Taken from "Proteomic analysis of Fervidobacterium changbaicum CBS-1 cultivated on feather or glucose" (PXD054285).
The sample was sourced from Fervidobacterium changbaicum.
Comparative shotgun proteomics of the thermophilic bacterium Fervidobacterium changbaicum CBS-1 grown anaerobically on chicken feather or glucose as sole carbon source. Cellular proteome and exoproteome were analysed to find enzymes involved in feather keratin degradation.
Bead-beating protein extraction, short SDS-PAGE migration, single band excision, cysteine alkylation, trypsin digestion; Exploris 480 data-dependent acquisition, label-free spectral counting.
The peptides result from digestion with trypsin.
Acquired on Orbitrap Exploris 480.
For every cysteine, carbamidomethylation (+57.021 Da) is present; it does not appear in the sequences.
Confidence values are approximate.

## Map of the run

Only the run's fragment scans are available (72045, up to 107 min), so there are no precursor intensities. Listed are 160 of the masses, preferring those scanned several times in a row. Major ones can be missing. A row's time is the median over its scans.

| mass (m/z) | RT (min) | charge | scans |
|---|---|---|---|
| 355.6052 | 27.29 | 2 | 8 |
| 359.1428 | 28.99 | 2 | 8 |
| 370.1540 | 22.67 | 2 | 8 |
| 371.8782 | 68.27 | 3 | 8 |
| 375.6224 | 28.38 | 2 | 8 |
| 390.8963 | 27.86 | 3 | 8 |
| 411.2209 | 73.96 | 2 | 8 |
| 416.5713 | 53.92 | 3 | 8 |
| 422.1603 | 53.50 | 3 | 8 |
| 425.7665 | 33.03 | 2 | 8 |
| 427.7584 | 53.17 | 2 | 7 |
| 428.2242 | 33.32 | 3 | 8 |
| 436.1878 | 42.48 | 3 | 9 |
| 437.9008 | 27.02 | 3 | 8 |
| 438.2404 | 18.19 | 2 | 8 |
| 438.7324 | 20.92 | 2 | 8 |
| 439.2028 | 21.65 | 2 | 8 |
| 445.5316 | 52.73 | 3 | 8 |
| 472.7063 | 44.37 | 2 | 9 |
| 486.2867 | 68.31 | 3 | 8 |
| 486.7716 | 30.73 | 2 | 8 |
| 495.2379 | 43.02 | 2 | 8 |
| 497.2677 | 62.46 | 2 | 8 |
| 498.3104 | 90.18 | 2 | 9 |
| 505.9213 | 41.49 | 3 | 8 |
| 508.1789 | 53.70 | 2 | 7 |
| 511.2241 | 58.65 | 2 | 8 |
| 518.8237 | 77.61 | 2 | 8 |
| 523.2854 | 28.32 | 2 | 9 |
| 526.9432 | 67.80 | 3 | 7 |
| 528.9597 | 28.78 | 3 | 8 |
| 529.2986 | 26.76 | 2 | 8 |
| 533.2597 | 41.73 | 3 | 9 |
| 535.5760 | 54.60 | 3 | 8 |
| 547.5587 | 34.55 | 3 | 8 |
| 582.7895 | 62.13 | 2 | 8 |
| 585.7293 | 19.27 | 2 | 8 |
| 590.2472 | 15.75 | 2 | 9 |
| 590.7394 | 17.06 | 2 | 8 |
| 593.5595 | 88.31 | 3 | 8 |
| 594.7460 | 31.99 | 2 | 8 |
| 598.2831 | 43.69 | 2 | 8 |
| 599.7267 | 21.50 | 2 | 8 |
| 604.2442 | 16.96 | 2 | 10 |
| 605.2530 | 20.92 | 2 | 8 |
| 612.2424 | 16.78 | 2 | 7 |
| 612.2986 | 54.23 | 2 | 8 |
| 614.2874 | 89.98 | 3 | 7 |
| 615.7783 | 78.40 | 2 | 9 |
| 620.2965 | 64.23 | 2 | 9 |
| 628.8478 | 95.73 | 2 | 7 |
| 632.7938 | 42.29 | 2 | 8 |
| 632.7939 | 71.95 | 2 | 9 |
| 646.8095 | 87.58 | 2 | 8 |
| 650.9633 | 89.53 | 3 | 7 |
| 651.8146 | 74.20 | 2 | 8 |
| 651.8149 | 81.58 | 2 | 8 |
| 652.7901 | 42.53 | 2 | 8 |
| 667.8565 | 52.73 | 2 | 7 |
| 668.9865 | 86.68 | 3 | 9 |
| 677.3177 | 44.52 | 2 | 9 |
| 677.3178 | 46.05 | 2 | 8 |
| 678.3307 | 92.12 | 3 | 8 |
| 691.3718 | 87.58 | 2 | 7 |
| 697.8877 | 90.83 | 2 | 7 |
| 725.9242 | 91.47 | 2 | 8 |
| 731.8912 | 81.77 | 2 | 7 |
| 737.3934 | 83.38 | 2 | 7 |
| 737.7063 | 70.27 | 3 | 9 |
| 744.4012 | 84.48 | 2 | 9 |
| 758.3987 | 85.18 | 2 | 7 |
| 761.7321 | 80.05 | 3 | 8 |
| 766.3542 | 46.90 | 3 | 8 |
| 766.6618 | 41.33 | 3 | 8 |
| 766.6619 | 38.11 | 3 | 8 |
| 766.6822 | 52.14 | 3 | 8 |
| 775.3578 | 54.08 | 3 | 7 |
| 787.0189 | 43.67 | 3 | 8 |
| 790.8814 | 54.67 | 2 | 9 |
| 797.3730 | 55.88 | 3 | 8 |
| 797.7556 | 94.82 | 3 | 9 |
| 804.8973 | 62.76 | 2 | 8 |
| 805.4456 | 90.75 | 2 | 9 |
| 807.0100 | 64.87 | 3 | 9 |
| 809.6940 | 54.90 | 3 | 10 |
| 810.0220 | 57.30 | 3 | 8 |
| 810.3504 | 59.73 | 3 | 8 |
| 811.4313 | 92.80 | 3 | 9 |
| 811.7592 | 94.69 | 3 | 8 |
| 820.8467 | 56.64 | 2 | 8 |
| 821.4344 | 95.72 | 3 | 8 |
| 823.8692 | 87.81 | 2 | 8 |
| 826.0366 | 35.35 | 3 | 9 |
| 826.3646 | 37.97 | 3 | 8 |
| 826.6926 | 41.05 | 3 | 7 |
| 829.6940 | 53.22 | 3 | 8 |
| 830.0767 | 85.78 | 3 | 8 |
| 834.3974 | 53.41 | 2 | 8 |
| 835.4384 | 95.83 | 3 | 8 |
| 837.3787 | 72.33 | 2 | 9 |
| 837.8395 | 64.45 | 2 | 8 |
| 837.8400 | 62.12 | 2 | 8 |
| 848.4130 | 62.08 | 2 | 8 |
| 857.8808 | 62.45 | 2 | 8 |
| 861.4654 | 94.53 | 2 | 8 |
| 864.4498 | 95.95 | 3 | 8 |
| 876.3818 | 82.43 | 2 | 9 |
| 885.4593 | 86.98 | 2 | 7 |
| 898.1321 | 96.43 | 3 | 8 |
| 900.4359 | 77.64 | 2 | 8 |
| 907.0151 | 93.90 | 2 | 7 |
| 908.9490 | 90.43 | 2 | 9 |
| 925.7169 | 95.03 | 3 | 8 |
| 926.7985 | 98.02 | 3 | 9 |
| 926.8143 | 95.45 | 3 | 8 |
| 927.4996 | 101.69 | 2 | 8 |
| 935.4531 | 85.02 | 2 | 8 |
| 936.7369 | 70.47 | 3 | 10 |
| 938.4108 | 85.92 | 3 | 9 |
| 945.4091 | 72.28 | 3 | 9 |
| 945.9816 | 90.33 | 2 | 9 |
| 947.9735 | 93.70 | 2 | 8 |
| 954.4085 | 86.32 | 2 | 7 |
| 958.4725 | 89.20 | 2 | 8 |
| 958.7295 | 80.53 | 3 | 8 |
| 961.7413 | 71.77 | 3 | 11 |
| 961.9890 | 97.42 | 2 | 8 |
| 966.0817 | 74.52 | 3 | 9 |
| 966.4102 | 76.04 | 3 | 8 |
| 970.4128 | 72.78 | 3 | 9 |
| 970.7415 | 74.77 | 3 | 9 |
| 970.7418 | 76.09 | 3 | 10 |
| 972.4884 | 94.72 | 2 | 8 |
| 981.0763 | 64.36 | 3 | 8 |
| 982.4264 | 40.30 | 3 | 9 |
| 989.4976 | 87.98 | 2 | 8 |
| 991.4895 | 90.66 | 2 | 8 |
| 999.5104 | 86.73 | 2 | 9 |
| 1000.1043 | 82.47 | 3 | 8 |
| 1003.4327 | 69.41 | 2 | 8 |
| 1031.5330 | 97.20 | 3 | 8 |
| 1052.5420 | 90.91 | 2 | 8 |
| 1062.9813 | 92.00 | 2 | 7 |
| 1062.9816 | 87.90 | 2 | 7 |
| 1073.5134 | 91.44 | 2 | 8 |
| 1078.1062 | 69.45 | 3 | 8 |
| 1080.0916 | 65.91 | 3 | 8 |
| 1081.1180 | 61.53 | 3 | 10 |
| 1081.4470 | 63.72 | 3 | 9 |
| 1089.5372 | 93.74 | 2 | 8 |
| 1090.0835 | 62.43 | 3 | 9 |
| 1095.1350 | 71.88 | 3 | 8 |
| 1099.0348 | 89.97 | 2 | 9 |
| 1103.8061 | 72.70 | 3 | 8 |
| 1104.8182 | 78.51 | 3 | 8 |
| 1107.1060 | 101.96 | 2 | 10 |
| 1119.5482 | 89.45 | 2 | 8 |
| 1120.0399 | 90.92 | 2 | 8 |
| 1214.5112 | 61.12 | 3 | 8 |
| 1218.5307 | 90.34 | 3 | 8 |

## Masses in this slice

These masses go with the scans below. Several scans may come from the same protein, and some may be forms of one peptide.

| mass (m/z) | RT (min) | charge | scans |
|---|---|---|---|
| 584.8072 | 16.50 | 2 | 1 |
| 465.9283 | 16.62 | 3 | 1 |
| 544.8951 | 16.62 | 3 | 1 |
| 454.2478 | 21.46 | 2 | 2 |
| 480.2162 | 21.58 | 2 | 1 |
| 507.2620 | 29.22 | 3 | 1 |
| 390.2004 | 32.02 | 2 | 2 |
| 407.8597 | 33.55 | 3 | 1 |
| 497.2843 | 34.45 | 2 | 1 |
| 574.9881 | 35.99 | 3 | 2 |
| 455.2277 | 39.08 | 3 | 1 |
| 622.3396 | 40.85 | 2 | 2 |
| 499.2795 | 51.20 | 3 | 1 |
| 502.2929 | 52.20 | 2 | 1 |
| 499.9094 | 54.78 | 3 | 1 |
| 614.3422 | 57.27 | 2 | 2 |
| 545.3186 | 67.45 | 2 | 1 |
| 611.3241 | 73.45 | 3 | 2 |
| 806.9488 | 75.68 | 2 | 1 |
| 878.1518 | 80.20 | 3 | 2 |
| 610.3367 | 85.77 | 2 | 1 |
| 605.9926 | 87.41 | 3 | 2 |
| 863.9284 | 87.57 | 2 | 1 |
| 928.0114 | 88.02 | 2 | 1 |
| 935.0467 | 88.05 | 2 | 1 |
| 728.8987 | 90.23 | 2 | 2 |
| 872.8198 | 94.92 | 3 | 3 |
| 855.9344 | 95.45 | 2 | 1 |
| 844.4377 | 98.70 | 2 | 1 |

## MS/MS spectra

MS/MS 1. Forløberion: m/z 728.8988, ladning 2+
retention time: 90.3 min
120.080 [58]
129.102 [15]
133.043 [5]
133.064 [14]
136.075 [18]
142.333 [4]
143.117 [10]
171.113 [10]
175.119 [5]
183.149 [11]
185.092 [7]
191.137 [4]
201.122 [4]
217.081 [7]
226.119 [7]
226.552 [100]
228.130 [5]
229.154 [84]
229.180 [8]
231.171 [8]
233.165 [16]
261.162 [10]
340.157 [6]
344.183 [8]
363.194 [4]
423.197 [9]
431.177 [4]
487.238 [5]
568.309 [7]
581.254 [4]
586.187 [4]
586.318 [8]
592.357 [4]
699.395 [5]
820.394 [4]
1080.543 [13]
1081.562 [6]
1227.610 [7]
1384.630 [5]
Plausible peptides:
1. VAGASTVIVSEVDPL - 0.90
From: L-threonine 3-dehydrogenase (CBS1_05695, A0ABX5QUQ6)
Interpreted peaks: 229.154 [y(2) +PL] | 344.183 [y(3) +D] | 171.113 [b(2) +VA] | 228.130 [b(3) +G] | 586.318 [b(7)] | 699.395 [b(8) +I] | 568.309 [b(7)-H2O] | 143.117 [a(2)] | 431.177 [SEVD internal]

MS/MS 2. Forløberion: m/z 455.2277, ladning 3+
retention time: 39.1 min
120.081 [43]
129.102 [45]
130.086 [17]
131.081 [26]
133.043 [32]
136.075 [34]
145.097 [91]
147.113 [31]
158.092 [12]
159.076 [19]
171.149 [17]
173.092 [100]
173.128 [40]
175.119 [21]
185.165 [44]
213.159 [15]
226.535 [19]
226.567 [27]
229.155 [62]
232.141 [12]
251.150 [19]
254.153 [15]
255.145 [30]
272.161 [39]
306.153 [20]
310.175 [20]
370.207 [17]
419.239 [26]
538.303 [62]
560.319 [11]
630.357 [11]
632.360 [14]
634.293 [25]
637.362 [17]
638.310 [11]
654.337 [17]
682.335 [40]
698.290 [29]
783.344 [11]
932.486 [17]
Plausible peptides:
1. ASICGTDVHIYK - 0.99
From: L-threonine 3-dehydrogenase (CBS1_05695, A0ABX5QUQ6)
Interpreted peaks: 147.113 [y(1) +K] | 310.175 [y(2) +Y] | 560.319 [y(4) +HI] | 932.486 [y(8)] | 159.076 [b(2) +AS] | 272.161 [b(3) +I] | 129.102 [y(1)-H2O] | 130.086 [y(1)-NH3] | 638.310 [y(11)-NH3²⁺] | 254.153 [b(3)-H2O] | 131.081 [a(2)] | 682.335 [precursor²⁺] | 133.043 [imm. C(cam)] | 136.075 [imm. Y]

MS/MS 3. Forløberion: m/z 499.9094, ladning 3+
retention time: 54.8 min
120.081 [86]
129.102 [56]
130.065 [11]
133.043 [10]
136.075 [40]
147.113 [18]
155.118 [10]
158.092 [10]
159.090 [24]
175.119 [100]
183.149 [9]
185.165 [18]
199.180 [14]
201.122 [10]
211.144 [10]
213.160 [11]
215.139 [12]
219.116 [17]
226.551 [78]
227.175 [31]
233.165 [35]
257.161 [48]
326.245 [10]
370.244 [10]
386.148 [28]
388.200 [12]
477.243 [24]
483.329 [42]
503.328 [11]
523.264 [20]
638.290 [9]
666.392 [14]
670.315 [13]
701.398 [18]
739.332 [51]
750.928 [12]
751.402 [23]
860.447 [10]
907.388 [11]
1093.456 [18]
Plausible peptides:
1. IYKWDEWSQSR - 0.75
2. something else - 0.25
From: L-threonine 3-dehydrogenase (CBS1_05695, A0ABX5QUQ6), if the peptide is right
Interpreted peaks: 175.119 [y(1) +R] | 477.243 [y(4) +SQS] | 907.388 [y(7) +DEW] | 1093.456 [y(8) +W] | 158.092 [y(1)-NH3] | 136.075 [imm. Y] | 159.090 [imm. W]

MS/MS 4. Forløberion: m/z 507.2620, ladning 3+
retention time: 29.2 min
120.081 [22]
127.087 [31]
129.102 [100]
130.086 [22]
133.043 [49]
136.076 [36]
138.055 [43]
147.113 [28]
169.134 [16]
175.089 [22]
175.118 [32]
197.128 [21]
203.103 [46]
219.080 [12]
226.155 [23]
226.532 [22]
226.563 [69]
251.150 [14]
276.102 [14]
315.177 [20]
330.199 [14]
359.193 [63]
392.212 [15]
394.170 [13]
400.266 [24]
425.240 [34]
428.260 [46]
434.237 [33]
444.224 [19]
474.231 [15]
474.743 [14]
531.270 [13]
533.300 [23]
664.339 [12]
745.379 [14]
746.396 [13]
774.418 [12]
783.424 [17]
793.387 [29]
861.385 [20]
Compared with scan 2, the neutral mass is about 156.10 Da heavier. Shared peaks include that scan's y(1). Shifted by that mass: that scan's b(2) to 315.177 (b(3) here), b(3) to 428.260 (b(4) here).
Plausible peptides:
1. RASICGTDVHIYK - 0.90
From: L-threonine 3-dehydrogenase (CBS1_05695, A0ABX5QUQ6)
Interpreted peaks: 147.113 [y(1) +K] | 330.199 [y(5)²⁺] | 774.418 [y(6) +D] | 315.177 [b(3) +RAS] | 428.260 [b(4) +I] | 861.385 [b(8)] | 129.102 [y(1)-H2O] | 130.086 [y(1)-NH3] | 400.266 [a(4)] | 133.043 [imm. C(cam)] | 136.076 [imm. Y]

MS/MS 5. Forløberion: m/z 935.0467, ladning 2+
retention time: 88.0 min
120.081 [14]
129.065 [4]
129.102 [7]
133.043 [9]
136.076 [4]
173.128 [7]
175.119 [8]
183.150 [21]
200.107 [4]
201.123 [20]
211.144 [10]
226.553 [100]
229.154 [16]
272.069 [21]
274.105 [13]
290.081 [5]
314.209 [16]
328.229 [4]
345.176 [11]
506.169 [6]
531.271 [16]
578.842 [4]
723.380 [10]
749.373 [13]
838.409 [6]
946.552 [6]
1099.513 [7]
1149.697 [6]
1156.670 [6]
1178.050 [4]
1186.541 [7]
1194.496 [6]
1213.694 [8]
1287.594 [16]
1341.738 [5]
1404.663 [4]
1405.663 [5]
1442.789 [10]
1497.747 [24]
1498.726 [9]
Plausible peptides:
1. TVLITGAGPIGLM[Oxidation]AIQVAK - 0.90
From: L-threonine 3-dehydrogenase (CBS1_05695, A0ABX5QUQ6)
Interpreted peaks: 946.552 [y(9)] | 1156.670 [y(11) +PI] | 578.842 [y(11)²⁺] | 1213.694 [y(12) +G] | 1341.738 [y(14) +GA] | 1442.789 [y(15) +T] | 201.123 [b(2) +TV] | 314.209 [b(3) +L] | 129.102 [y(1)-H2O] | 1149.697 [y(12)-CH4SO] | 173.128 [a(2)]

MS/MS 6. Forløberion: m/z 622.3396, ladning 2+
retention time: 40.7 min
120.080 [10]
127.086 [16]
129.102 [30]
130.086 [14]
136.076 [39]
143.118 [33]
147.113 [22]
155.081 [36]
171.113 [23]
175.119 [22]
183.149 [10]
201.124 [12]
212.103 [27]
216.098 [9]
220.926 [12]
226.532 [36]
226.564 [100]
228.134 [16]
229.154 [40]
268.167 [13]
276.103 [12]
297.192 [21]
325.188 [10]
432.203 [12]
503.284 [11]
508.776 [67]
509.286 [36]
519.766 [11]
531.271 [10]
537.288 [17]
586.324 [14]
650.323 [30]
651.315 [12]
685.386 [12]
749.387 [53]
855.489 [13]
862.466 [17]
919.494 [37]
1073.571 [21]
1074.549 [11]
Plausible peptides:
1. VAGPGLVM[Oxidation]EQVK - 0.99
From: L-threonine 3-dehydrogenase (CBS1_05695, A0ABX5QUQ6)
Interpreted peaks: 147.113 [y(1) +K] | 503.284 [y(4) +EQV] | 650.323 [y(5) +M[Oxidation]] | 749.387 [y(6) +V] | 862.466 [y(7) +L] | 919.494 [y(8) +G] | 508.776 [y(9)²⁺ +P] | 1073.571 [y(10) +G] | 537.288 [y(10)²⁺] | 171.113 [b(2) +VA] | 228.134 [b(3) +G] | 325.188 [b(4) +P] | 129.102 [y(1)-H2O] | 130.086 [y(1)-NH3] | 229.154 [y(2)-NH3] | 586.324 [y(5)-CH4SO] | 685.386 [y(6)-CH4SO] | 855.489 [y(8)-CH4SO] | 143.118 [a(2)] | 297.192 [a(4)] | 127.086 [GP-CO internal] | 155.081 [GP internal] | 212.103 [GPG internal] | 268.167 [PGL internal]

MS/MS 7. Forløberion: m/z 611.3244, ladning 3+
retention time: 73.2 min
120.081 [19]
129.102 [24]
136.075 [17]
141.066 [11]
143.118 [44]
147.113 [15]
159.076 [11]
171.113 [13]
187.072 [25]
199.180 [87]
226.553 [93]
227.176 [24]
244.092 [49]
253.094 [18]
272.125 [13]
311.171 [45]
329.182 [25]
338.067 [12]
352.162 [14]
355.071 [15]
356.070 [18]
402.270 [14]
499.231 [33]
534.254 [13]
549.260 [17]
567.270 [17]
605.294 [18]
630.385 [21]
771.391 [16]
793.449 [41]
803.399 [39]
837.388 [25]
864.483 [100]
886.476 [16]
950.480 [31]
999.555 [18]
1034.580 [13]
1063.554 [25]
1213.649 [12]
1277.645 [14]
Plausible peptides:
1. LLGDGVDVLLEM[Oxidation]SGNRK - 0.90
From: L-threonine 3-dehydrogenase (CBS1_05695, A0ABX5QUQ6)
Interpreted peaks: 147.113 [y(1) +K] | 837.388 [y(7)] | 950.480 [y(8) +L] | 1063.554 [y(9) +L] | 1277.645 [y(11) +DV] | 803.399 [y(15)²⁺] | 227.176 [b(2) +LL] | 129.102 [y(1)-H2O] | 886.476 [y(8)-CH4SO] | 999.555 [y(9)-CH4SO] | 1213.649 [y(11)-CH4SO] | 864.483 [b(9)-H2O] | 199.180 [a(2)] | 272.125 [DGV internal]

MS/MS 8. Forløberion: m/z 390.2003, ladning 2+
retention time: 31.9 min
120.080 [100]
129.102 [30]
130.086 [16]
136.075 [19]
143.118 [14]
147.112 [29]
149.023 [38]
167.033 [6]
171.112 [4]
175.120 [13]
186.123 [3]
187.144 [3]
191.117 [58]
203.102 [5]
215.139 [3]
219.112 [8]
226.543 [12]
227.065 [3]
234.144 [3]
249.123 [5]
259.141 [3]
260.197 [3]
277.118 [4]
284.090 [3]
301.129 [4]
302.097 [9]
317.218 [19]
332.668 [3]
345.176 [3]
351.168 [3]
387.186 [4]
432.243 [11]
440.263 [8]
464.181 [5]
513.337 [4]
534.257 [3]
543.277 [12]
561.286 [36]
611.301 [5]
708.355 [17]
Plausible peptides:
1. AFEDGLK - 0.99
From: L-threonine 3-dehydrogenase (CBS1_05695, A0ABX5QUQ6)
Interpreted peaks: 147.112 [y(1) +K] | 260.197 [y(2) +L] | 317.218 [y(3) +G] | 432.243 [y(4) +D] | 561.286 [y(5) +E] | 708.355 [y(6) +F] | 219.112 [b(2) +AF] | 129.102 [y(1)-H2O] | 130.086 [y(1)-NH3] | 543.277 [y(5)-H2O] | 191.117 [a(2)] | 143.118 [GL-CO internal] | 171.112 [GL internal] | 249.123 [FE-CO internal] | 277.118 [FE internal] | 302.097 [EDG internal] | 120.080 [imm. F]

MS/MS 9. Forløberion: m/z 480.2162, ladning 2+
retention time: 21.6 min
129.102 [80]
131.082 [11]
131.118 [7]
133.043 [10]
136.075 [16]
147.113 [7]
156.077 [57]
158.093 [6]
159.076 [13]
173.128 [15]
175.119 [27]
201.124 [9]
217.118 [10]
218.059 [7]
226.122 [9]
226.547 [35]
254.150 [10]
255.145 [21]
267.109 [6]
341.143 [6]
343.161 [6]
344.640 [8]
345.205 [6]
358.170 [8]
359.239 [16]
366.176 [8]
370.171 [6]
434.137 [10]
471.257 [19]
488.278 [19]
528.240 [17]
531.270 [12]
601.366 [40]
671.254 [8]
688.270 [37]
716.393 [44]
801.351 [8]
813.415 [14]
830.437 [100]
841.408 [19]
Compared with scan 2, this peptide measures about 404.24 Da lighter. Shared peaks include that scan's b(2). Moved by the same mass: that scan's y(4) to 156.077 (y(1) here), y(8) to 528.240 (y(5) here).
Plausible peptides:
1. ASICGTDVH - 0.99
From: L-threonine 3-dehydrogenase (CBS1_05695, A0ABX5QUQ6)
Interpreted peaks: 156.077 [y(1) +H] | 255.145 [y(2) +V] | 370.171 [y(3) +D] | 528.240 [y(5) +GT] | 688.270 [y(6) +C] | 344.640 [y(6)²⁺] | 801.351 [y(7) +I] | 159.076 [b(2) +AS] | 254.150 [b(3)-H2O] | 131.082 [a(2)] | 133.043 [imm. C(cam)]

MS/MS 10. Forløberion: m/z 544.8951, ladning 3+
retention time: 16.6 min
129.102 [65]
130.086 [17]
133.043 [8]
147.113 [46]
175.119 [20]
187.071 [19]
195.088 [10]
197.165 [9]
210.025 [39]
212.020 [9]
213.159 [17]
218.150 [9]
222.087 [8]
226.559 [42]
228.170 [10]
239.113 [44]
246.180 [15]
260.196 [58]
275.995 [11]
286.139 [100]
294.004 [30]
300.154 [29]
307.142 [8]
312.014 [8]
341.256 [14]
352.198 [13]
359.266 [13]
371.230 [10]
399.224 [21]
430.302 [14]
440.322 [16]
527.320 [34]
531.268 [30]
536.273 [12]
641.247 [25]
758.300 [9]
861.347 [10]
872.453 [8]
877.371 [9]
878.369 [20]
Plausible peptides:
1. THIPCEHCYQCK - 0.90
From: L-threonine 3-dehydrogenase (CBS1_05695, A0ABX5QUQ6)
Interpreted peaks: 147.113 [y(1) +K] | 307.142 [y(2) +C] | 758.300 [y(5) +CYQ] | 641.247 [y(9)²⁺] | 239.113 [b(2) +TH] | 352.198 [b(3) +I] | 129.102 [y(1)-H2O] | 130.086 [y(1)-NH3] | 133.043 [imm. C(cam)]

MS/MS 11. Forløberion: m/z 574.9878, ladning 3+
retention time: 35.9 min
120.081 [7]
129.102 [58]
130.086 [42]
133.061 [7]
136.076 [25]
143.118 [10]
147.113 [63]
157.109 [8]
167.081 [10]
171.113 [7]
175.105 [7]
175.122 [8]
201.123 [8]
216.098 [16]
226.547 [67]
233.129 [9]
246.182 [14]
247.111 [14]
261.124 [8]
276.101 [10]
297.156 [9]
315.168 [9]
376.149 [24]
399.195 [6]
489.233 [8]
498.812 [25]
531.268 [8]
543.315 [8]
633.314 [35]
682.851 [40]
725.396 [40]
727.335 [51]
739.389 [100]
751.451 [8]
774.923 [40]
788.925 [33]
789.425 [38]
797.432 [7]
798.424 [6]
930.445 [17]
Plausible peptides:
1. RPTQEDLGPRDVLVK - 0.90
From: L-threonine 3-dehydrogenase (CBS1_05695, A0ABX5QUQ6)
Interpreted peaks: 147.113 [y(1) +K] | 246.182 [y(2) +V] | 498.812 [y(9)²⁺] | 727.335 [b(6)] | 633.314 [b(11)²⁺] | 682.851 [b(12)²⁺ +V] | 739.389 [b(13)²⁺ +L] | 788.925 [b(14)²⁺ +V] | 129.102 [y(1)-H2O] | 130.086 [y(1)-NH3] | 774.923 [y(14)-H2O²⁺] | 233.129 [b(4)-H2O²⁺] | 489.233 [b(9)-NH3²⁺] | 143.118 [LG-CO internal] | 171.113 [LG internal] | 789.425 [b(14)²⁺ 13C]

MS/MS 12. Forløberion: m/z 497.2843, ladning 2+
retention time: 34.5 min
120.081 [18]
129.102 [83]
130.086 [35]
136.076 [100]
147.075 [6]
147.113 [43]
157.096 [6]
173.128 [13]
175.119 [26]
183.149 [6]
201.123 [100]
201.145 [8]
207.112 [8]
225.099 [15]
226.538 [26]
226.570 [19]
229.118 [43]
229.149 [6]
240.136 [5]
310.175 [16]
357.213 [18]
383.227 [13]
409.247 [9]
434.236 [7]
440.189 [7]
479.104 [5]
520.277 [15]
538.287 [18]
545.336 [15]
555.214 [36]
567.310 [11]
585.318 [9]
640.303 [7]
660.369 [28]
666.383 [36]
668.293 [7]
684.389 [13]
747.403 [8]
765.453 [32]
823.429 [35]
Plausible peptides:
1. DLVKEVYK - 0.99
From: L-threonine 3-dehydrogenase (CBS1_05695, A0ABX5QUQ6)
Interpreted peaks: 147.113 [y(1) +K] | 310.175 [y(2) +Y] | 409.247 [y(3) +V] | 538.287 [y(4) +E] | 666.383 [y(5) +K] | 765.453 [y(6) +V] | 383.227 [y(6)²⁺] | 229.118 [b(2) +DL] | 585.318 [b(5) +VKE] | 684.389 [b(6) +V] | 129.102 [y(1)-H2O] | 130.086 [y(1)-NH3] | 520.277 [y(4)-H2O] | 567.310 [b(5)-H2O] | 201.123 [a(2)] | 357.213 [VKE internal] | 136.076 [imm. Y]

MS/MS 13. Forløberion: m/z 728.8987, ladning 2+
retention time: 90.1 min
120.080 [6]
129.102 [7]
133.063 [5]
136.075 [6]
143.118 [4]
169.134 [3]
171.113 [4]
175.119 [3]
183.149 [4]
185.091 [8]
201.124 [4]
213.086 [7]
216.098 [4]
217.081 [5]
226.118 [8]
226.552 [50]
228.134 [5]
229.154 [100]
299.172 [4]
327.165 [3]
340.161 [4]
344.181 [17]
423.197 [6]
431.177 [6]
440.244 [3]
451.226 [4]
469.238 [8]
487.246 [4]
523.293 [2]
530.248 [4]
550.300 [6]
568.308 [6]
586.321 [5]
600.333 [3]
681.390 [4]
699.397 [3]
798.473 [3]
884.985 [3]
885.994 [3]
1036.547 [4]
The same precursor as scan 1 and at about the same time. Shared peaks include that scan's b(2), b(3), b(7), b(8), y(2) and y(3).
Plausible peptides:
1. VAGASTVIVSEVDPL - 0.99
From: L-threonine 3-dehydrogenase (CBS1_05695, A0ABX5QUQ6)
Interpreted peaks: 229.154 [y(2) +PL] | 344.181 [y(3) +D] | 171.113 [b(2) +VA] | 228.134 [b(3) +G] | 299.172 [b(4) +A] | 487.246 [b(6) +ST] | 586.321 [b(7) +V] | 699.397 [b(8) +I] | 798.473 [b(9) +V] | 469.238 [b(6)-H2O] | 568.308 [b(7)-H2O] | 681.390 [b(8)-H2O] | 143.118 [a(2)] | 185.091 [DP-CO internal] | 201.124 [TV internal] | 213.086 [DP internal] | 216.098 [GAS internal] | 217.081 [SE internal] | 431.177 [SEVD internal]

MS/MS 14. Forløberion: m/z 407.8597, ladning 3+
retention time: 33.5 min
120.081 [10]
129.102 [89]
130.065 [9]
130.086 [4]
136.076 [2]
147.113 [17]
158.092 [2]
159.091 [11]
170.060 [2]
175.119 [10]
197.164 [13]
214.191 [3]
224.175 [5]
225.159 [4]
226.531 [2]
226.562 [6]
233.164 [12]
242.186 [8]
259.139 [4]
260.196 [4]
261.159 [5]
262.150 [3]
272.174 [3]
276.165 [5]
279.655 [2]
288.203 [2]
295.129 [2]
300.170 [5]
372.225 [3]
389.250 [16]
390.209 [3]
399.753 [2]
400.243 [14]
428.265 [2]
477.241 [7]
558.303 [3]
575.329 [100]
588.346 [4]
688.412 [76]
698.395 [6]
Plausible peptides:
1. KWDEWSQSR - 0.75
2. something else - 0.25
From: L-threonine 3-dehydrogenase (CBS1_05695, A0ABX5QUQ6), if the peptide is right
Interpreted peaks: 175.119 [y(1) +R] | 262.150 [y(2) +S] | 390.209 [y(3) +Q] | 477.241 [y(4) +S] | 158.092 [b(2)²⁺ +KW] | 159.091 [imm. W]

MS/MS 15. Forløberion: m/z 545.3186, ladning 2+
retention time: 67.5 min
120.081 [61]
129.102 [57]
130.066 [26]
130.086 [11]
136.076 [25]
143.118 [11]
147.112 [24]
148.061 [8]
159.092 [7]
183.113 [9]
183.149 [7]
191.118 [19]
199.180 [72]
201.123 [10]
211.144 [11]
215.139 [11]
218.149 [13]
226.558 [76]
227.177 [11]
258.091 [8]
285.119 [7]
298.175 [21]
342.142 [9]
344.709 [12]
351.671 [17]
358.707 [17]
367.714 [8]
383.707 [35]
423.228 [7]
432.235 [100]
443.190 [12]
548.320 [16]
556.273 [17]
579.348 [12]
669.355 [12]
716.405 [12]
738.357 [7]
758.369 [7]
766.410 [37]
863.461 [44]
Plausible peptides:
1. IIPPLITGHE - 0.99
From: L-threonine 3-dehydrogenase (CBS1_05695, A0ABX5QUQ6)
Interpreted peaks: 148.061 [y(1) +E] | 285.119 [y(2) +H] | 342.142 [y(3) +G] | 443.190 [y(4) +T] | 556.273 [y(5) +I] | 669.355 [y(6) +L] | 766.410 [y(7) +P] | 383.707 [y(7)²⁺] | 863.461 [y(8) +P] | 432.235 [y(8)²⁺] | 227.177 [b(2) +II] | 423.228 [y(8)-H2O²⁺] | 199.180 [a(2)] | 183.149 [IP-CO internal] | 211.144 [IP internal] | 215.139 [IT internal] | 579.348 [PPLITG internal]

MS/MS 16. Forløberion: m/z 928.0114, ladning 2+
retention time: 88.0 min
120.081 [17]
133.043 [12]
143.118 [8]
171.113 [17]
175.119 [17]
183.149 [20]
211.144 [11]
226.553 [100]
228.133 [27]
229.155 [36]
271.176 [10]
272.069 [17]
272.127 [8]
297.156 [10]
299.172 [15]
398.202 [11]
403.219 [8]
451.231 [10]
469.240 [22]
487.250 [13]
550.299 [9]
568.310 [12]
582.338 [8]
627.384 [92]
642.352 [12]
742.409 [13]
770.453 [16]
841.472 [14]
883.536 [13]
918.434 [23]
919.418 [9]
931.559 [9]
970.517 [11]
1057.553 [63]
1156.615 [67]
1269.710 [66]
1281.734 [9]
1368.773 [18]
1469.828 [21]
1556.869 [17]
Compared with scan 1, the neutral mass is about 398.23 Da heavier. Recurring here: that scan's b(2) and b(3). Shifted by that mass: scan 1's y(2) to 627.384 (y(5) here), y(3) to 742.409 (y(6) here).
Plausible peptides:
1. VAGASTVIVSEVDPLRIE - 0.99
From: L-threonine 3-dehydrogenase (CBS1_05695, A0ABX5QUQ6)
Interpreted peaks: 627.384 [y(5)] | 742.409 [y(6) +D] | 841.472 [y(7) +V] | 970.517 [y(8) +E] | 1057.553 [y(9) +S] | 1156.615 [y(10) +V] | 1269.710 [y(11) +I] | 1368.773 [y(12) +V] | 1469.828 [y(13) +T] | 1556.869 [y(14) +S] | 171.113 [b(2) +VA] | 228.133 [b(3) +G] | 299.172 [b(4) +A] | 487.250 [b(6) +ST] | 469.240 [b(6)-H2O] | 568.310 [b(7)-H2O] | 143.118 [a(2)] | 271.176 [a(4)] | 183.149 [PL-CO internal] | 211.144 [PL internal]

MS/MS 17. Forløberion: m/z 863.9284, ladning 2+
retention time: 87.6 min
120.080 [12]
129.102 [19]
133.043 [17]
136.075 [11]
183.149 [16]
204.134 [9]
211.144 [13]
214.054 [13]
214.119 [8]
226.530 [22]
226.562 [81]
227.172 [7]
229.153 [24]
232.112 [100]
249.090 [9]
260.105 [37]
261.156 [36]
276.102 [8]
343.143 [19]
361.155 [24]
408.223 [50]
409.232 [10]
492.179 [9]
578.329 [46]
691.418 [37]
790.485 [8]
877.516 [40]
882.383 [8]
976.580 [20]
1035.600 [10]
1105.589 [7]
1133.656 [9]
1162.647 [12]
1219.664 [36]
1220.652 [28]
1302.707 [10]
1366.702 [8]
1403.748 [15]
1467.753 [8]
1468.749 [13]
Plausible peptides:
1. CVTM[Oxidation]GGEVSVLGIFGGK - 0.99
From: L-threonine 3-dehydrogenase (CBS1_05695, A0ABX5QUQ6)
Interpreted peaks: 204.134 [y(2) +GK] | 261.156 [y(3) +G] | 408.223 [y(4) +F] | 578.329 [y(6) +GI] | 691.418 [y(7) +L] | 790.485 [y(8) +V] | 877.516 [y(9) +S] | 976.580 [y(10) +V] | 1162.647 [y(12) +GE] | 1219.664 [y(13) +G] | 1366.702 [y(14) +M[Oxidation]] | 1467.753 [y(15) +T] | 260.105 [b(2) +CV] | 361.155 [b(3) +T] | 129.102 [y(1)-H2O] | 1302.707 [y(14)-CH4SO] | 1403.748 [y(15)-CH4SO] | 343.143 [b(3)-H2O] | 133.043 [a(1)] | 232.112 [a(2)] | 249.090 [TM[Oxidation] internal] | 120.080 [imm. F] | 1468.749 [y(15) 13C]

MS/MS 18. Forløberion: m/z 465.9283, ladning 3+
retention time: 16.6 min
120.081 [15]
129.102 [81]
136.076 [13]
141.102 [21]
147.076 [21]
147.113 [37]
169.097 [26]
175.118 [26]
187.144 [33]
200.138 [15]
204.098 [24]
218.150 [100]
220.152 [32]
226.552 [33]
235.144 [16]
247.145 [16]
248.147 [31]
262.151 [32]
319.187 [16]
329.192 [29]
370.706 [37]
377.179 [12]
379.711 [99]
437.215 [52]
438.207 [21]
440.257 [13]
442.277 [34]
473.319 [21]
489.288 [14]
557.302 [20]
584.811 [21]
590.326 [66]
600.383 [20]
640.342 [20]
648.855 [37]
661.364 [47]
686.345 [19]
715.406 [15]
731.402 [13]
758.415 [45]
Plausible peptides:
1. VKRPTQEDLGPR - 0.99
From: L-threonine 3-dehydrogenase (CBS1_05695, A0ABX5QUQ6)
Interpreted peaks: 175.118 [y(1) +R] | 329.192 [y(3) +GP] | 442.277 [y(4) +L] | 557.302 [y(5) +D] | 686.345 [y(6) +E] | 584.811 [y(10)²⁺] | 648.855 [y(11)²⁺ +K] | 640.342 [y(11)-NH3²⁺]

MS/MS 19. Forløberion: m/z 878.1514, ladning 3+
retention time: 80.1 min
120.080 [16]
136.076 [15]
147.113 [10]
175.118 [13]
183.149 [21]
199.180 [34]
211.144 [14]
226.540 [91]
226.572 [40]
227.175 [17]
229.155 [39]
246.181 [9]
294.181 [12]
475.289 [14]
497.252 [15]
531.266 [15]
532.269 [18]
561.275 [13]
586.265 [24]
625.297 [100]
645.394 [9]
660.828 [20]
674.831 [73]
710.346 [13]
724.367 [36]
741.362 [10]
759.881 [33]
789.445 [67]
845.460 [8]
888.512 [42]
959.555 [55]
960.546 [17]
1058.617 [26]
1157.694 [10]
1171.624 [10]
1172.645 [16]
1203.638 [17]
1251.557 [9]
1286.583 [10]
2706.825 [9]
Plausible peptides:
1. IIPPLITGHEM[Oxidation]AGEVVAVGSAVTQVK - 0.90
From: L-threonine 3-dehydrogenase (CBS1_05695, A0ABX5QUQ6)
Interpreted peaks: 147.113 [y(1) +K] | 246.181 [y(2) +V] | 475.289 [y(4) +TQ] | 645.394 [y(6) +AV] | 789.445 [y(8) +GS] | 888.512 [y(9) +V] | 959.555 [y(10) +A] | 1058.617 [y(11) +V] | 1157.694 [y(12) +V] | 1203.638 [y(24)²⁺] | 227.175 [b(2) +II] | 229.155 [y(2)-NH3] | 199.180 [a(2)]

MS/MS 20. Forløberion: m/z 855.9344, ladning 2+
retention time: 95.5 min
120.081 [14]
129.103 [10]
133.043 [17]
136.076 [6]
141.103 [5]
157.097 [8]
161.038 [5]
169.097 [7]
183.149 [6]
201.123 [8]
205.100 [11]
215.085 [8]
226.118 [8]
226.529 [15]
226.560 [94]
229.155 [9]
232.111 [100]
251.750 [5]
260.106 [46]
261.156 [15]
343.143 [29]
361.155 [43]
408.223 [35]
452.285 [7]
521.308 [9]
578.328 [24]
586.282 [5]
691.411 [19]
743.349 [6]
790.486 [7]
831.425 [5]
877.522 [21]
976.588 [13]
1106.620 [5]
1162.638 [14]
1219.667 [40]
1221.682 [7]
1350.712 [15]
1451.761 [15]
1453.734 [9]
Against scan 17, the neutral mass is about 15.99 Da lighter. Shared peaks include scan 17's y(4), y(6), y(7), y(8), y(9), y(10), y(12) and y(13). Moved by the same mass: scan 17's y(14) to 1350.712, y(15) to 1451.761.
Plausible peptides:
1. CVTMGGEVSVLGIFGGK - 0.99
From: L-threonine 3-dehydrogenase (CBS1_05695, A0ABX5QUQ6)
Interpreted peaks: 261.156 [y(3) +GGK] | 408.223 [y(4) +F] | 521.308 [y(5) +I] | 578.328 [y(6) +G] | 691.411 [y(7) +L] | 790.486 [y(8) +V] | 877.522 [y(9) +S] | 976.588 [y(10) +V] | 1162.638 [y(12) +GE] | 1219.667 [y(13) +G] | 1350.712 [y(14) +M] | 1451.761 [y(15) +T] | 260.106 [b(2) +CV] | 361.155 [b(3) +T] | 129.103 [y(1)-H2O] | 343.143 [b(3)-H2O] | 133.043 [a(1)] | 232.111 [a(2)] | 201.123 [VT internal] | 120.081 [imm. F]

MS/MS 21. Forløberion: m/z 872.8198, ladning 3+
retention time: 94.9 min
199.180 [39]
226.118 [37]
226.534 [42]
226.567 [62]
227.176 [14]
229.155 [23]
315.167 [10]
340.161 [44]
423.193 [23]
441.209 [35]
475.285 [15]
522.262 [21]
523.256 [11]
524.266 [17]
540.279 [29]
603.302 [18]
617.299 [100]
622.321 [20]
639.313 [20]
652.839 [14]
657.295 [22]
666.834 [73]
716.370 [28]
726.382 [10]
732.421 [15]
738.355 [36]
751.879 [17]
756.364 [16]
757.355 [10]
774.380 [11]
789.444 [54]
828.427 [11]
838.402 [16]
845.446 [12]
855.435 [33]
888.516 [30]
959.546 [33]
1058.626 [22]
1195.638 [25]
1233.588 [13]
Relative to scan 19, the neutral mass is about 15.99 Da lighter. Shared peaks include that scan's b(2), y(4), y(8), y(9), y(10) and y(11). Moved by the same mass, divided by the ion's charge: scan 19's y(24)²⁺ to 1195.638.
Plausible peptides:
1. IIPPLITGHEMAGEVVAVGSAVTQVK - 0.90
From: L-threonine 3-dehydrogenase (CBS1_05695, A0ABX5QUQ6)
Interpreted peaks: 475.285 [y(4)] | 732.421 [y(7) +SAV] | 789.444 [y(8) +G] | 888.516 [y(9) +V] | 959.546 [y(10) +A] | 1058.626 [y(11) +V] | 1195.638 [y(24)²⁺] | 227.176 [b(2) +II] | 229.155 [y(2)-NH3] | 199.180 [a(2)] | 315.167 [AVGS internal]

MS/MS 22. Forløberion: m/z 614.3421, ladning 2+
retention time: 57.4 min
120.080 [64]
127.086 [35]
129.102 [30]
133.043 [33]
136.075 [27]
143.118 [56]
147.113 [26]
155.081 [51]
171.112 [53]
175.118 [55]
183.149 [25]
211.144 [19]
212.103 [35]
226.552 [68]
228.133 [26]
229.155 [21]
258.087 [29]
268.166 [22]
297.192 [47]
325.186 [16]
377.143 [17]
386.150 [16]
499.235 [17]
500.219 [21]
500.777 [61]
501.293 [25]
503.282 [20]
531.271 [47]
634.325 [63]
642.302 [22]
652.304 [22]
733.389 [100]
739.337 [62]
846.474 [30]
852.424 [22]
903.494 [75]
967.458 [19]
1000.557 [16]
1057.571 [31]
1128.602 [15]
Compared with scan 6, the neutral mass is about 16.00 Da lighter. Shared peaks include scan 6's b(2), b(3), b(4), y(1) and y(4). Shifted by that mass, divided by the ion's charge: scan 6's y(5) to 634.325, y(6) to 733.389, y(7) to 846.474, y(8) to 903.494, y(9)²⁺ to 500.777.
Plausible peptides:
1. VAGPGLVMEQVK - 0.99
From: L-threonine 3-dehydrogenase (CBS1_05695, A0ABX5QUQ6)
Interpreted peaks: 147.113 [y(1) +K] | 503.282 [y(4) +EQV] | 634.325 [y(5) +M] | 733.389 [y(6) +V] | 846.474 [y(7) +L] | 903.494 [y(8) +G] | 1000.557 [y(9) +P] | 500.777 [y(9)²⁺] | 1057.571 [y(10) +G] | 1128.602 [y(11) +A] | 171.112 [b(2) +VA] | 228.133 [b(3) +G] | 325.186 [b(4) +P] | 129.102 [y(1)-H2O] | 229.155 [y(2)-NH3] | 143.118 [a(2)] | 297.192 [a(4)] | 127.086 [GP-CO internal] | 155.081 [GP internal] | 212.103 [GPG internal] | 268.166 [PGL internal]

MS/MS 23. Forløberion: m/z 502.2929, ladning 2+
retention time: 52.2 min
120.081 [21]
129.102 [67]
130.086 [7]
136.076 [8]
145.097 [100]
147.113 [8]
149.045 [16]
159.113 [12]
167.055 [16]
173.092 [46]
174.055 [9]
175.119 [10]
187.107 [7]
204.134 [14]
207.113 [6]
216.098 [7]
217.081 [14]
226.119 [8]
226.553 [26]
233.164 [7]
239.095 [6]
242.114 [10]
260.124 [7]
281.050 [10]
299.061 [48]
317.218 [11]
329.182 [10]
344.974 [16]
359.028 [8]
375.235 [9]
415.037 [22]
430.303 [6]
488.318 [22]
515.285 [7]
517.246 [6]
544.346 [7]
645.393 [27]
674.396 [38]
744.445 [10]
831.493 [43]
Plausible peptides:
1. TASVTNLLGK - 0.99
From: L-threonine 3-dehydrogenase (CBS1_05695, A0ABX5QUQ6)
Interpreted peaks: 147.113 [y(1) +K] | 204.134 [y(2) +G] | 317.218 [y(3) +L] | 430.303 [y(4) +L] | 544.346 [y(5) +N] | 645.393 [y(6) +T] | 831.493 [y(8) +SV] | 173.092 [b(2) +TA] | 260.124 [b(3) +S] | 129.102 [y(1)-H2O] | 130.086 [y(1)-NH3] | 187.107 [y(2)-NH3] | 242.114 [b(3)-H2O] | 145.097 [a(2)] | 216.098 [TN internal] | 329.182 [TNL internal]

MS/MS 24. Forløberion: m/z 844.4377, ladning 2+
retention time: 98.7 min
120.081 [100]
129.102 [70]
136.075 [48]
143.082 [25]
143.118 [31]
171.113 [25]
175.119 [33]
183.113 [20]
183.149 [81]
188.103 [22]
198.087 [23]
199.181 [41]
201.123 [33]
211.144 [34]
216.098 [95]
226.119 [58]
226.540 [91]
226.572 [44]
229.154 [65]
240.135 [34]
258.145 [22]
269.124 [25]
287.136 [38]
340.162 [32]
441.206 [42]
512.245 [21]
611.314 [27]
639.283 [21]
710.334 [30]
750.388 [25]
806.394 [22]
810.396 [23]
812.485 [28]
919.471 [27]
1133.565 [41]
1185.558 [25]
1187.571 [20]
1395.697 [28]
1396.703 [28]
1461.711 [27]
Against scan 7, this peptide measures about 144.09 Da lighter. Moved by the same mass: that scan's y(8) to 806.394 (y(7) here), y(9) to 919.471 (y(8) here), y(11) to 1133.565 (y(10) here).
Plausible peptides:
1. LLGDGVDVLLEMSGNR - 0.85
2. something else - 0.15
From: L-threonine 3-dehydrogenase (CBS1_05695, A0ABX5QUQ6)
Interpreted peaks: 175.119 [y(1) +R] | 806.394 [y(7)] | 919.471 [y(8) +L] | 1133.565 [y(10) +DV] | 1461.711 [y(14)] | 199.181 [a(2)]

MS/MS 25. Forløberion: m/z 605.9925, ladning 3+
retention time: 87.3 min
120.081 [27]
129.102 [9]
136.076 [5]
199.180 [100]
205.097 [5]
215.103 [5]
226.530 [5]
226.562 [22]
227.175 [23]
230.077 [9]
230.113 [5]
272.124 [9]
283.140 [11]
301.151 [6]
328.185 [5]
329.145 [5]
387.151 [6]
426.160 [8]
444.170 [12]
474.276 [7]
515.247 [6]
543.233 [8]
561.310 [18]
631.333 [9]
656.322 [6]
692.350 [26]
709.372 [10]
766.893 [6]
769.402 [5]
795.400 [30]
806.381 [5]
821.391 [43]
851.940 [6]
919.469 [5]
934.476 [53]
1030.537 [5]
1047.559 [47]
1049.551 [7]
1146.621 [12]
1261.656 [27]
Against scan 7, this peptide measures about 16.00 Da lighter. The peaks in common include scan 7's b(2). Shifted by that mass, divided by the ion's charge: that scan's y(7) to 821.391, y(8) to 934.476, y(9) to 1047.559, y(11) to 1261.656, y(15)²⁺ to 795.400.
Plausible peptides:
1. LLGDGVDVLLEMSGNRK - 0.99
From: L-threonine 3-dehydrogenase (CBS1_05695, A0ABX5QUQ6)
Interpreted peaks: 474.276 [y(4)] | 561.310 [y(5) +S] | 692.350 [y(6) +M] | 821.391 [y(7) +E] | 934.476 [y(8) +L] | 1047.559 [y(9) +L] | 1146.621 [y(10) +V] | 1261.656 [y(11) +D] | 631.333 [y(11)²⁺] | 709.372 [y(13)²⁺ +GV] | 766.893 [y(14)²⁺ +D] | 795.400 [y(15)²⁺ +G] | 851.940 [y(16)²⁺ +L] | 227.175 [b(2) +LL] | 769.402 [b(8)] | 129.102 [y(1)-H2O] | 1030.537 [y(9)-NH3] | 199.180 [a(2)] | 215.103 [VD internal] | 230.077 [GDG internal] | 272.124 [DGV internal] | 328.185 [DVL internal] | 329.145 [GDGV internal] | 387.151 [DGVD internal]

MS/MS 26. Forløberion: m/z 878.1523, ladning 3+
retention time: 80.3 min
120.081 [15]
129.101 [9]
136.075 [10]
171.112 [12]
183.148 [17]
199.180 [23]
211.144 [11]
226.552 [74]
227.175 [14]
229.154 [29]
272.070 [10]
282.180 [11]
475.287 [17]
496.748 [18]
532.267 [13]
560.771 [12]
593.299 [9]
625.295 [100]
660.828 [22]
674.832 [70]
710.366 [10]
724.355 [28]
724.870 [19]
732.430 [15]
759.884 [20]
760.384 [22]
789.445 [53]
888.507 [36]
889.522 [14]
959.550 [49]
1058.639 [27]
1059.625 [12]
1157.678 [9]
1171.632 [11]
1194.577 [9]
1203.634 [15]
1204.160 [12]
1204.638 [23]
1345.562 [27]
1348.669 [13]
The same precursor as scan 19 and at about the same time. Shared peaks include that scan's b(2), y(4), y(8), y(9), y(10), y(12) and y(24)²⁺.
Plausible peptides:
1. IIPPLITGHEM[Oxidation]AGEVVAVGSAVTQVK - 0.90
From: L-threonine 3-dehydrogenase (CBS1_05695, A0ABX5QUQ6)
Interpreted peaks: 475.287 [y(4)] | 732.430 [y(7) +SAV] | 789.445 [y(8) +G] | 888.507 [y(9) +V] | 959.550 [y(10) +A] | 1157.678 [y(12) +VV] | 1203.634 [y(24)²⁺] | 227.175 [b(2) +II] | 129.101 [y(1)-H2O] | 229.154 [y(2)-NH3] | 1171.632 [y(24)-CH4SO²⁺] | 199.180 [a(2)]

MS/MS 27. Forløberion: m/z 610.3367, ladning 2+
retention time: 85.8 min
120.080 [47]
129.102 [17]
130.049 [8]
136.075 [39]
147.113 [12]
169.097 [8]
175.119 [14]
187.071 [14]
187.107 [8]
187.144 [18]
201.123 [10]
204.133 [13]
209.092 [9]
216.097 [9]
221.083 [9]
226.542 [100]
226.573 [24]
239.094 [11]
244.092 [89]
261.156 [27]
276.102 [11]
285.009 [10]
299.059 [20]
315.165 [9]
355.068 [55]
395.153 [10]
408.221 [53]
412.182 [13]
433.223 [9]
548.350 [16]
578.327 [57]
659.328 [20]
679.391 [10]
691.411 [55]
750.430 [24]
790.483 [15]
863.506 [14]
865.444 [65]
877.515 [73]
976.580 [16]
Against scan 20, this peptide measures about 491.20 Da lighter. Shared peaks include that scan's y(3), y(4), y(6), y(7), y(8), y(9) and y(10).
Plausible peptides:
1. GGEVSVLGIFGGK - 0.99
From: L-threonine 3-dehydrogenase (CBS1_05695, A0ABX5QUQ6)
Interpreted peaks: 147.113 [y(1) +K] | 204.133 [y(2) +G] | 261.156 [y(3) +G] | 408.221 [y(4) +F] | 578.327 [y(6) +GI] | 691.411 [y(7) +L] | 790.483 [y(8) +V] | 877.515 [y(9) +S] | 976.580 [y(10) +V] | 244.092 [b(3) +GGE] | 129.102 [y(1)-H2O] | 187.107 [y(2)-NH3] | 412.182 [b(5)-H2O] | 216.097 [a(3)] | 187.071 [GE internal] | 120.080 [imm. F]

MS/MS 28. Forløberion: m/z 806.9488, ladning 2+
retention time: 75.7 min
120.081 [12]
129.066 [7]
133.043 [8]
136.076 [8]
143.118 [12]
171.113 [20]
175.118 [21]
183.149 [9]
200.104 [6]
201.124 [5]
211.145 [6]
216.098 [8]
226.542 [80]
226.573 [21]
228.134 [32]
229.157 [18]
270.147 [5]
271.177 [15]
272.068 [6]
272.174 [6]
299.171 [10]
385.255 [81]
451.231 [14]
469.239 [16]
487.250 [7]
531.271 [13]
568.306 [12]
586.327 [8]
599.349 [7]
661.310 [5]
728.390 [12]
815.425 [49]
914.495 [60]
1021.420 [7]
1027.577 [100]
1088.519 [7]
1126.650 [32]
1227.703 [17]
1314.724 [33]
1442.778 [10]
Compared with scan 1, this peptide measures about 156.10 Da heavier. The peaks in common include scan 1's b(2) and b(3). Moved by the same mass: that scan's y(2) to 385.255 (y(3) here).
Plausible peptides:
1. VAGASTVIVSEVDPLR - 0.99
From: L-threonine 3-dehydrogenase (CBS1_05695, A0ABX5QUQ6)
Interpreted peaks: 175.118 [y(1) +R] | 385.255 [y(3) +PL] | 599.349 [y(5) +VD] | 728.390 [y(6) +E] | 815.425 [y(7) +S] | 914.495 [y(8) +V] | 1027.577 [y(9) +I] | 1126.650 [y(10) +V] | 1227.703 [y(11) +T] | 1314.724 [y(12) +S] | 1442.778 [y(14) +GA] | 171.113 [b(2) +VA] | 228.134 [b(3) +G] | 299.171 [b(4) +A] | 487.250 [b(6) +ST] | 271.177 [y(2)-NH3] | 469.239 [b(6)-H2O] | 568.306 [b(7)-H2O] | 143.118 [a(2)] | 129.066 [AG internal] | 183.149 [PL-CO internal] | 200.104 [AGA internal] | 201.124 [TV internal] | 211.145 [PL internal] | 216.098 [GAS internal]

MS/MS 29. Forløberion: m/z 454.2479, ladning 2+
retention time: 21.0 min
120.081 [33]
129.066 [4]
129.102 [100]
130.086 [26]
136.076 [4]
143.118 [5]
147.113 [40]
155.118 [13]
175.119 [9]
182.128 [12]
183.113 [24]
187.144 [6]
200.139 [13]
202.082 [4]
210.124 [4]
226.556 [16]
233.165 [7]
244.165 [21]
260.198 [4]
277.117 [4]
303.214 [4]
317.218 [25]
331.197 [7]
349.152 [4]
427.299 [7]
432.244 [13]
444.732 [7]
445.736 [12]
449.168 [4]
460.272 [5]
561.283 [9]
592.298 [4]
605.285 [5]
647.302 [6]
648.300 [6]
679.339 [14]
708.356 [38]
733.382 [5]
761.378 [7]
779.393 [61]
Compared with scan 8, the neutral mass is about 128.10 Da heavier. The peaks in common include that scan's y(1), y(2), y(3), y(4), y(5) and y(6).
Plausible peptides:
1. KAFEDGLK - 0.99
From: L-threonine 3-dehydrogenase (CBS1_05695, A0ABX5QUQ6)
Interpreted peaks: 147.113 [y(1) +K] | 260.198 [y(2) +L] | 317.218 [y(3) +G] | 432.244 [y(4) +D] | 561.283 [y(5) +E] | 708.356 [y(6) +F] | 779.393 [y(7) +A] | 200.139 [b(2) +KA] | 648.300 [b(6)] | 761.378 [b(7) +L] | 129.102 [y(1)-H2O] | 130.086 [y(1)-NH3] | 182.128 [b(2)-H2O] | 183.113 [b(2)-NH3] | 733.382 [a(7)] | 445.736 [precursor-NH3²⁺] | 277.117 [FE internal] | 449.168 [FEDG internal] | 120.081 [imm. F]

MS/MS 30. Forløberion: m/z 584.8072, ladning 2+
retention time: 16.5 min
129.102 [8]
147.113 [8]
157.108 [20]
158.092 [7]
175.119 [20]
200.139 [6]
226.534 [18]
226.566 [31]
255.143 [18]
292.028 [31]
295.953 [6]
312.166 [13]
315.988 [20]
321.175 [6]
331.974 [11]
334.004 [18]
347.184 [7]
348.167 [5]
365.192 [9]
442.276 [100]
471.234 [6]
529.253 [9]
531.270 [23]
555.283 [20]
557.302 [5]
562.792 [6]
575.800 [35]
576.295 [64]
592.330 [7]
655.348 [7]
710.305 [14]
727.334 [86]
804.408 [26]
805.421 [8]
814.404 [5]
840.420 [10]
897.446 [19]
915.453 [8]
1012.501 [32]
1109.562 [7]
Relative to scan 18, this peptide measures about 227.16 Da lighter. Recurring here: that scan's y(1), y(4) and y(5).
Plausible peptides:
1. RPTQEDLGPR - 0.99
From: L-threonine 3-dehydrogenase (CBS1_05695, A0ABX5QUQ6)
Interpreted peaks: 175.119 [y(1) +R] | 442.276 [y(4) +LGP] | 557.302 [y(5) +D] | 814.404 [y(7) +QE] | 915.453 [y(8) +T] | 1012.501 [y(9) +P] | 727.334 [b(6)] | 840.420 [b(7) +L] | 897.446 [b(8) +G] | 157.108 [y(1)-H2O] | 158.092 [y(1)-NH3] | 255.143 [y(2)-NH3] | 312.166 [y(3)-NH3] | 710.305 [b(6)-NH3] | 575.800 [precursor-H2O²⁺] | 576.295 [precursor-NH3²⁺]

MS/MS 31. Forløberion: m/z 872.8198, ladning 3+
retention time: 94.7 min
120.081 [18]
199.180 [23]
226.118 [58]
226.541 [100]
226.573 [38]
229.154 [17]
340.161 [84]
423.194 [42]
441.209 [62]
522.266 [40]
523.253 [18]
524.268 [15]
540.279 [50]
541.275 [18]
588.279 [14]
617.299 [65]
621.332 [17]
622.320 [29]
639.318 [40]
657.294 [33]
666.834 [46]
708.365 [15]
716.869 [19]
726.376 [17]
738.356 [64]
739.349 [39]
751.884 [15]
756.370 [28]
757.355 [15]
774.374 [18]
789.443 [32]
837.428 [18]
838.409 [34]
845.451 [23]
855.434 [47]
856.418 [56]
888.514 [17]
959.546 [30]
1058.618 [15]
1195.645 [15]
The same precursor as scan 21 and at about the same time. The peaks in common include scan 21's y(8), y(9), y(10), y(11) and y(24)²⁺.
Plausible peptides:
1. IIPPLITGHEMAGEVVAVGSAVTQVK - 0.60
2. something else - 0.40
From: L-threonine 3-dehydrogenase (CBS1_05695, A0ABX5QUQ6), if the peptide is right
Interpreted peaks: 789.443 [y(8)] | 888.514 [y(9) +V] | 959.546 [y(10) +A] | 1058.618 [y(11) +V] | 1195.645 [y(24)²⁺] | 229.154 [y(2)-NH3] | 199.180 [a(2)]

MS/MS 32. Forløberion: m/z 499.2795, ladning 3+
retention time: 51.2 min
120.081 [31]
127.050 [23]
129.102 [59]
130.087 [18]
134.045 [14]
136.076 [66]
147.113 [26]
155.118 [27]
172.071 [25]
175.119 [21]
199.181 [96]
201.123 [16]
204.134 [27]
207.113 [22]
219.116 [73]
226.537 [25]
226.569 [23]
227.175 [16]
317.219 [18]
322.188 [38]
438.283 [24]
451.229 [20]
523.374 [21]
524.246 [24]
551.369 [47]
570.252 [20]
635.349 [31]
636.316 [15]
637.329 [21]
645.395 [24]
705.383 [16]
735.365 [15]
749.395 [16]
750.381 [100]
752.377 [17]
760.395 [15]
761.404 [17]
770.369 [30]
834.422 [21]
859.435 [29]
Relative to scan 23, the neutral mass is about 492.25 Da heavier. Recurring here: scan 23's y(1), y(2), y(3) and y(6). Shifted by that mass: scan 23's b(3) to 752.377 (b(8) here).
Plausible peptides:
1. GNAIHTASVTNLLGK - 0.90
From: L-threonine 3-dehydrogenase (CBS1_05695, A0ABX5QUQ6)
Interpreted peaks: 147.113 [y(1) +K] | 204.134 [y(2) +G] | 317.219 [y(3) +L] | 645.395 [y(6) +TNL] | 172.071 [b(2) +GN] | 752.377 [b(8)] | 129.102 [y(1)-H2O] | 130.087 [y(1)-NH3] | 834.422 [b(9)-NH3]

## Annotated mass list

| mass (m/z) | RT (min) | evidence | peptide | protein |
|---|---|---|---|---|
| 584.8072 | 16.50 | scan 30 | RPTQEDLGPR | L-threonine 3-dehydrogenase (A0ABX5QUQ6) |
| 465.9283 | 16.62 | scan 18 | VKRPTQEDLGPR | L-threonine 3-dehydrogenase (A0ABX5QUQ6) |
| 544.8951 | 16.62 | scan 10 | THIPCEHCYQCK | L-threonine 3-dehydrogenase (A0ABX5QUQ6) |
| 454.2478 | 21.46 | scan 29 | KAFEDGLK | L-threonine 3-dehydrogenase (A0ABX5QUQ6) |
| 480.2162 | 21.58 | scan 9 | ASICGTDVH | L-threonine 3-dehydrogenase (A0ABX5QUQ6) |
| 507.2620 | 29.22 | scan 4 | RASICGTDVHIYK | L-threonine 3-dehydrogenase (A0ABX5QUQ6) |
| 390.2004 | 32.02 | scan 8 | AFEDGLK | L-threonine 3-dehydrogenase (A0ABX5QUQ6) |
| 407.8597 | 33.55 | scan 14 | KWDEWSQSR (uncertain) | L-threonine 3-dehydrogenase (A0ABX5QUQ6), if the peptide is right |
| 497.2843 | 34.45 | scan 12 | DLVKEVYK | L-threonine 3-dehydrogenase (A0ABX5QUQ6) |
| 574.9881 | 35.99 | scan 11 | RPTQEDLGPRDVLVK | L-threonine 3-dehydrogenase (A0ABX5QUQ6) |
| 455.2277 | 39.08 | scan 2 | ASICGTDVHIYK | L-threonine 3-dehydrogenase (A0ABX5QUQ6) |
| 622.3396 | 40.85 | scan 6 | VAGPGLVM[Oxidation]EQVK | L-threonine 3-dehydrogenase (A0ABX5QUQ6) |
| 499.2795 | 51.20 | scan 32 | GNAIHTASVTNLLGK | L-threonine 3-dehydrogenase (A0ABX5QUQ6) |
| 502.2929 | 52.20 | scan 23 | TASVTNLLGK | L-threonine 3-dehydrogenase (A0ABX5QUQ6) |
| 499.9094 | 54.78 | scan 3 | IYKWDEWSQSR (uncertain) | L-threonine 3-dehydrogenase (A0ABX5QUQ6), if the peptide is right |
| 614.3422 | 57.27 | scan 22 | VAGPGLVMEQVK | L-threonine 3-dehydrogenase (A0ABX5QUQ6) |
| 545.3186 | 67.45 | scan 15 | IIPPLITGHE | L-threonine 3-dehydrogenase (A0ABX5QUQ6) |
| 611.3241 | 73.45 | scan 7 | LLGDGVDVLLEM[Oxidation]SGNRK | L-threonine 3-dehydrogenase (A0ABX5QUQ6) |
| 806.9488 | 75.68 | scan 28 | VAGASTVIVSEVDPLR | L-threonine 3-dehydrogenase (A0ABX5QUQ6) |
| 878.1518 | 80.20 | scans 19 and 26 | IIPPLITGHEM[Oxidation]AGEVVAVGSAVTQVK | L-threonine 3-dehydrogenase (A0ABX5QUQ6) |
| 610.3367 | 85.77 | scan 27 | GGEVSVLGIFGGK | L-threonine 3-dehydrogenase (A0ABX5QUQ6) |
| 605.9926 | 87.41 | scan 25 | LLGDGVDVLLEMSGNRK | L-threonine 3-dehydrogenase (A0ABX5QUQ6) |
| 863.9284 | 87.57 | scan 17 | CVTM[Oxidation]GGEVSVLGIFGGK | L-threonine 3-dehydrogenase (A0ABX5QUQ6) |
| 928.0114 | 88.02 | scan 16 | VAGASTVIVSEVDPLRIE | L-threonine 3-dehydrogenase (A0ABX5QUQ6) |
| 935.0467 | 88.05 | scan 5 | TVLITGAGPIGLM[Oxidation]AIQVAK | L-threonine 3-dehydrogenase (A0ABX5QUQ6) |
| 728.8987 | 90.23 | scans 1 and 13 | VAGASTVIVSEVDPL | L-threonine 3-dehydrogenase (A0ABX5QUQ6) |
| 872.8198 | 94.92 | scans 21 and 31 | IIPPLITGHEMAGEVVAVGSAVTQVK | L-threonine 3-dehydrogenase (A0ABX5QUQ6) |
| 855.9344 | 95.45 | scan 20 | CVTMGGEVSVLGIFGGK | L-threonine 3-dehydrogenase (A0ABX5QUQ6) |
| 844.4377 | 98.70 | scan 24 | LLGDGVDVLLEMSGNR | L-threonine 3-dehydrogenase (A0ABX5QUQ6) |

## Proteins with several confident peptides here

- Scans 1, 2, 4, 5, 6, 7, 8, 9, 10, 11, 12, 13, 15, 16, 17, 18, 19, 20, 21, 22, 23, 24, 25, 26, 27, 28, 29, 30 and 32: 23 peptides of L-threonine 3-dehydrogenase (CBS1_05695, A0ABX5QUQ6). These scans cover residues 8-34, 37-49, 58-83, 92-103, 154-205 and 222-270 of its 345 residues. Scans 3, 14 and 31 may belong here too.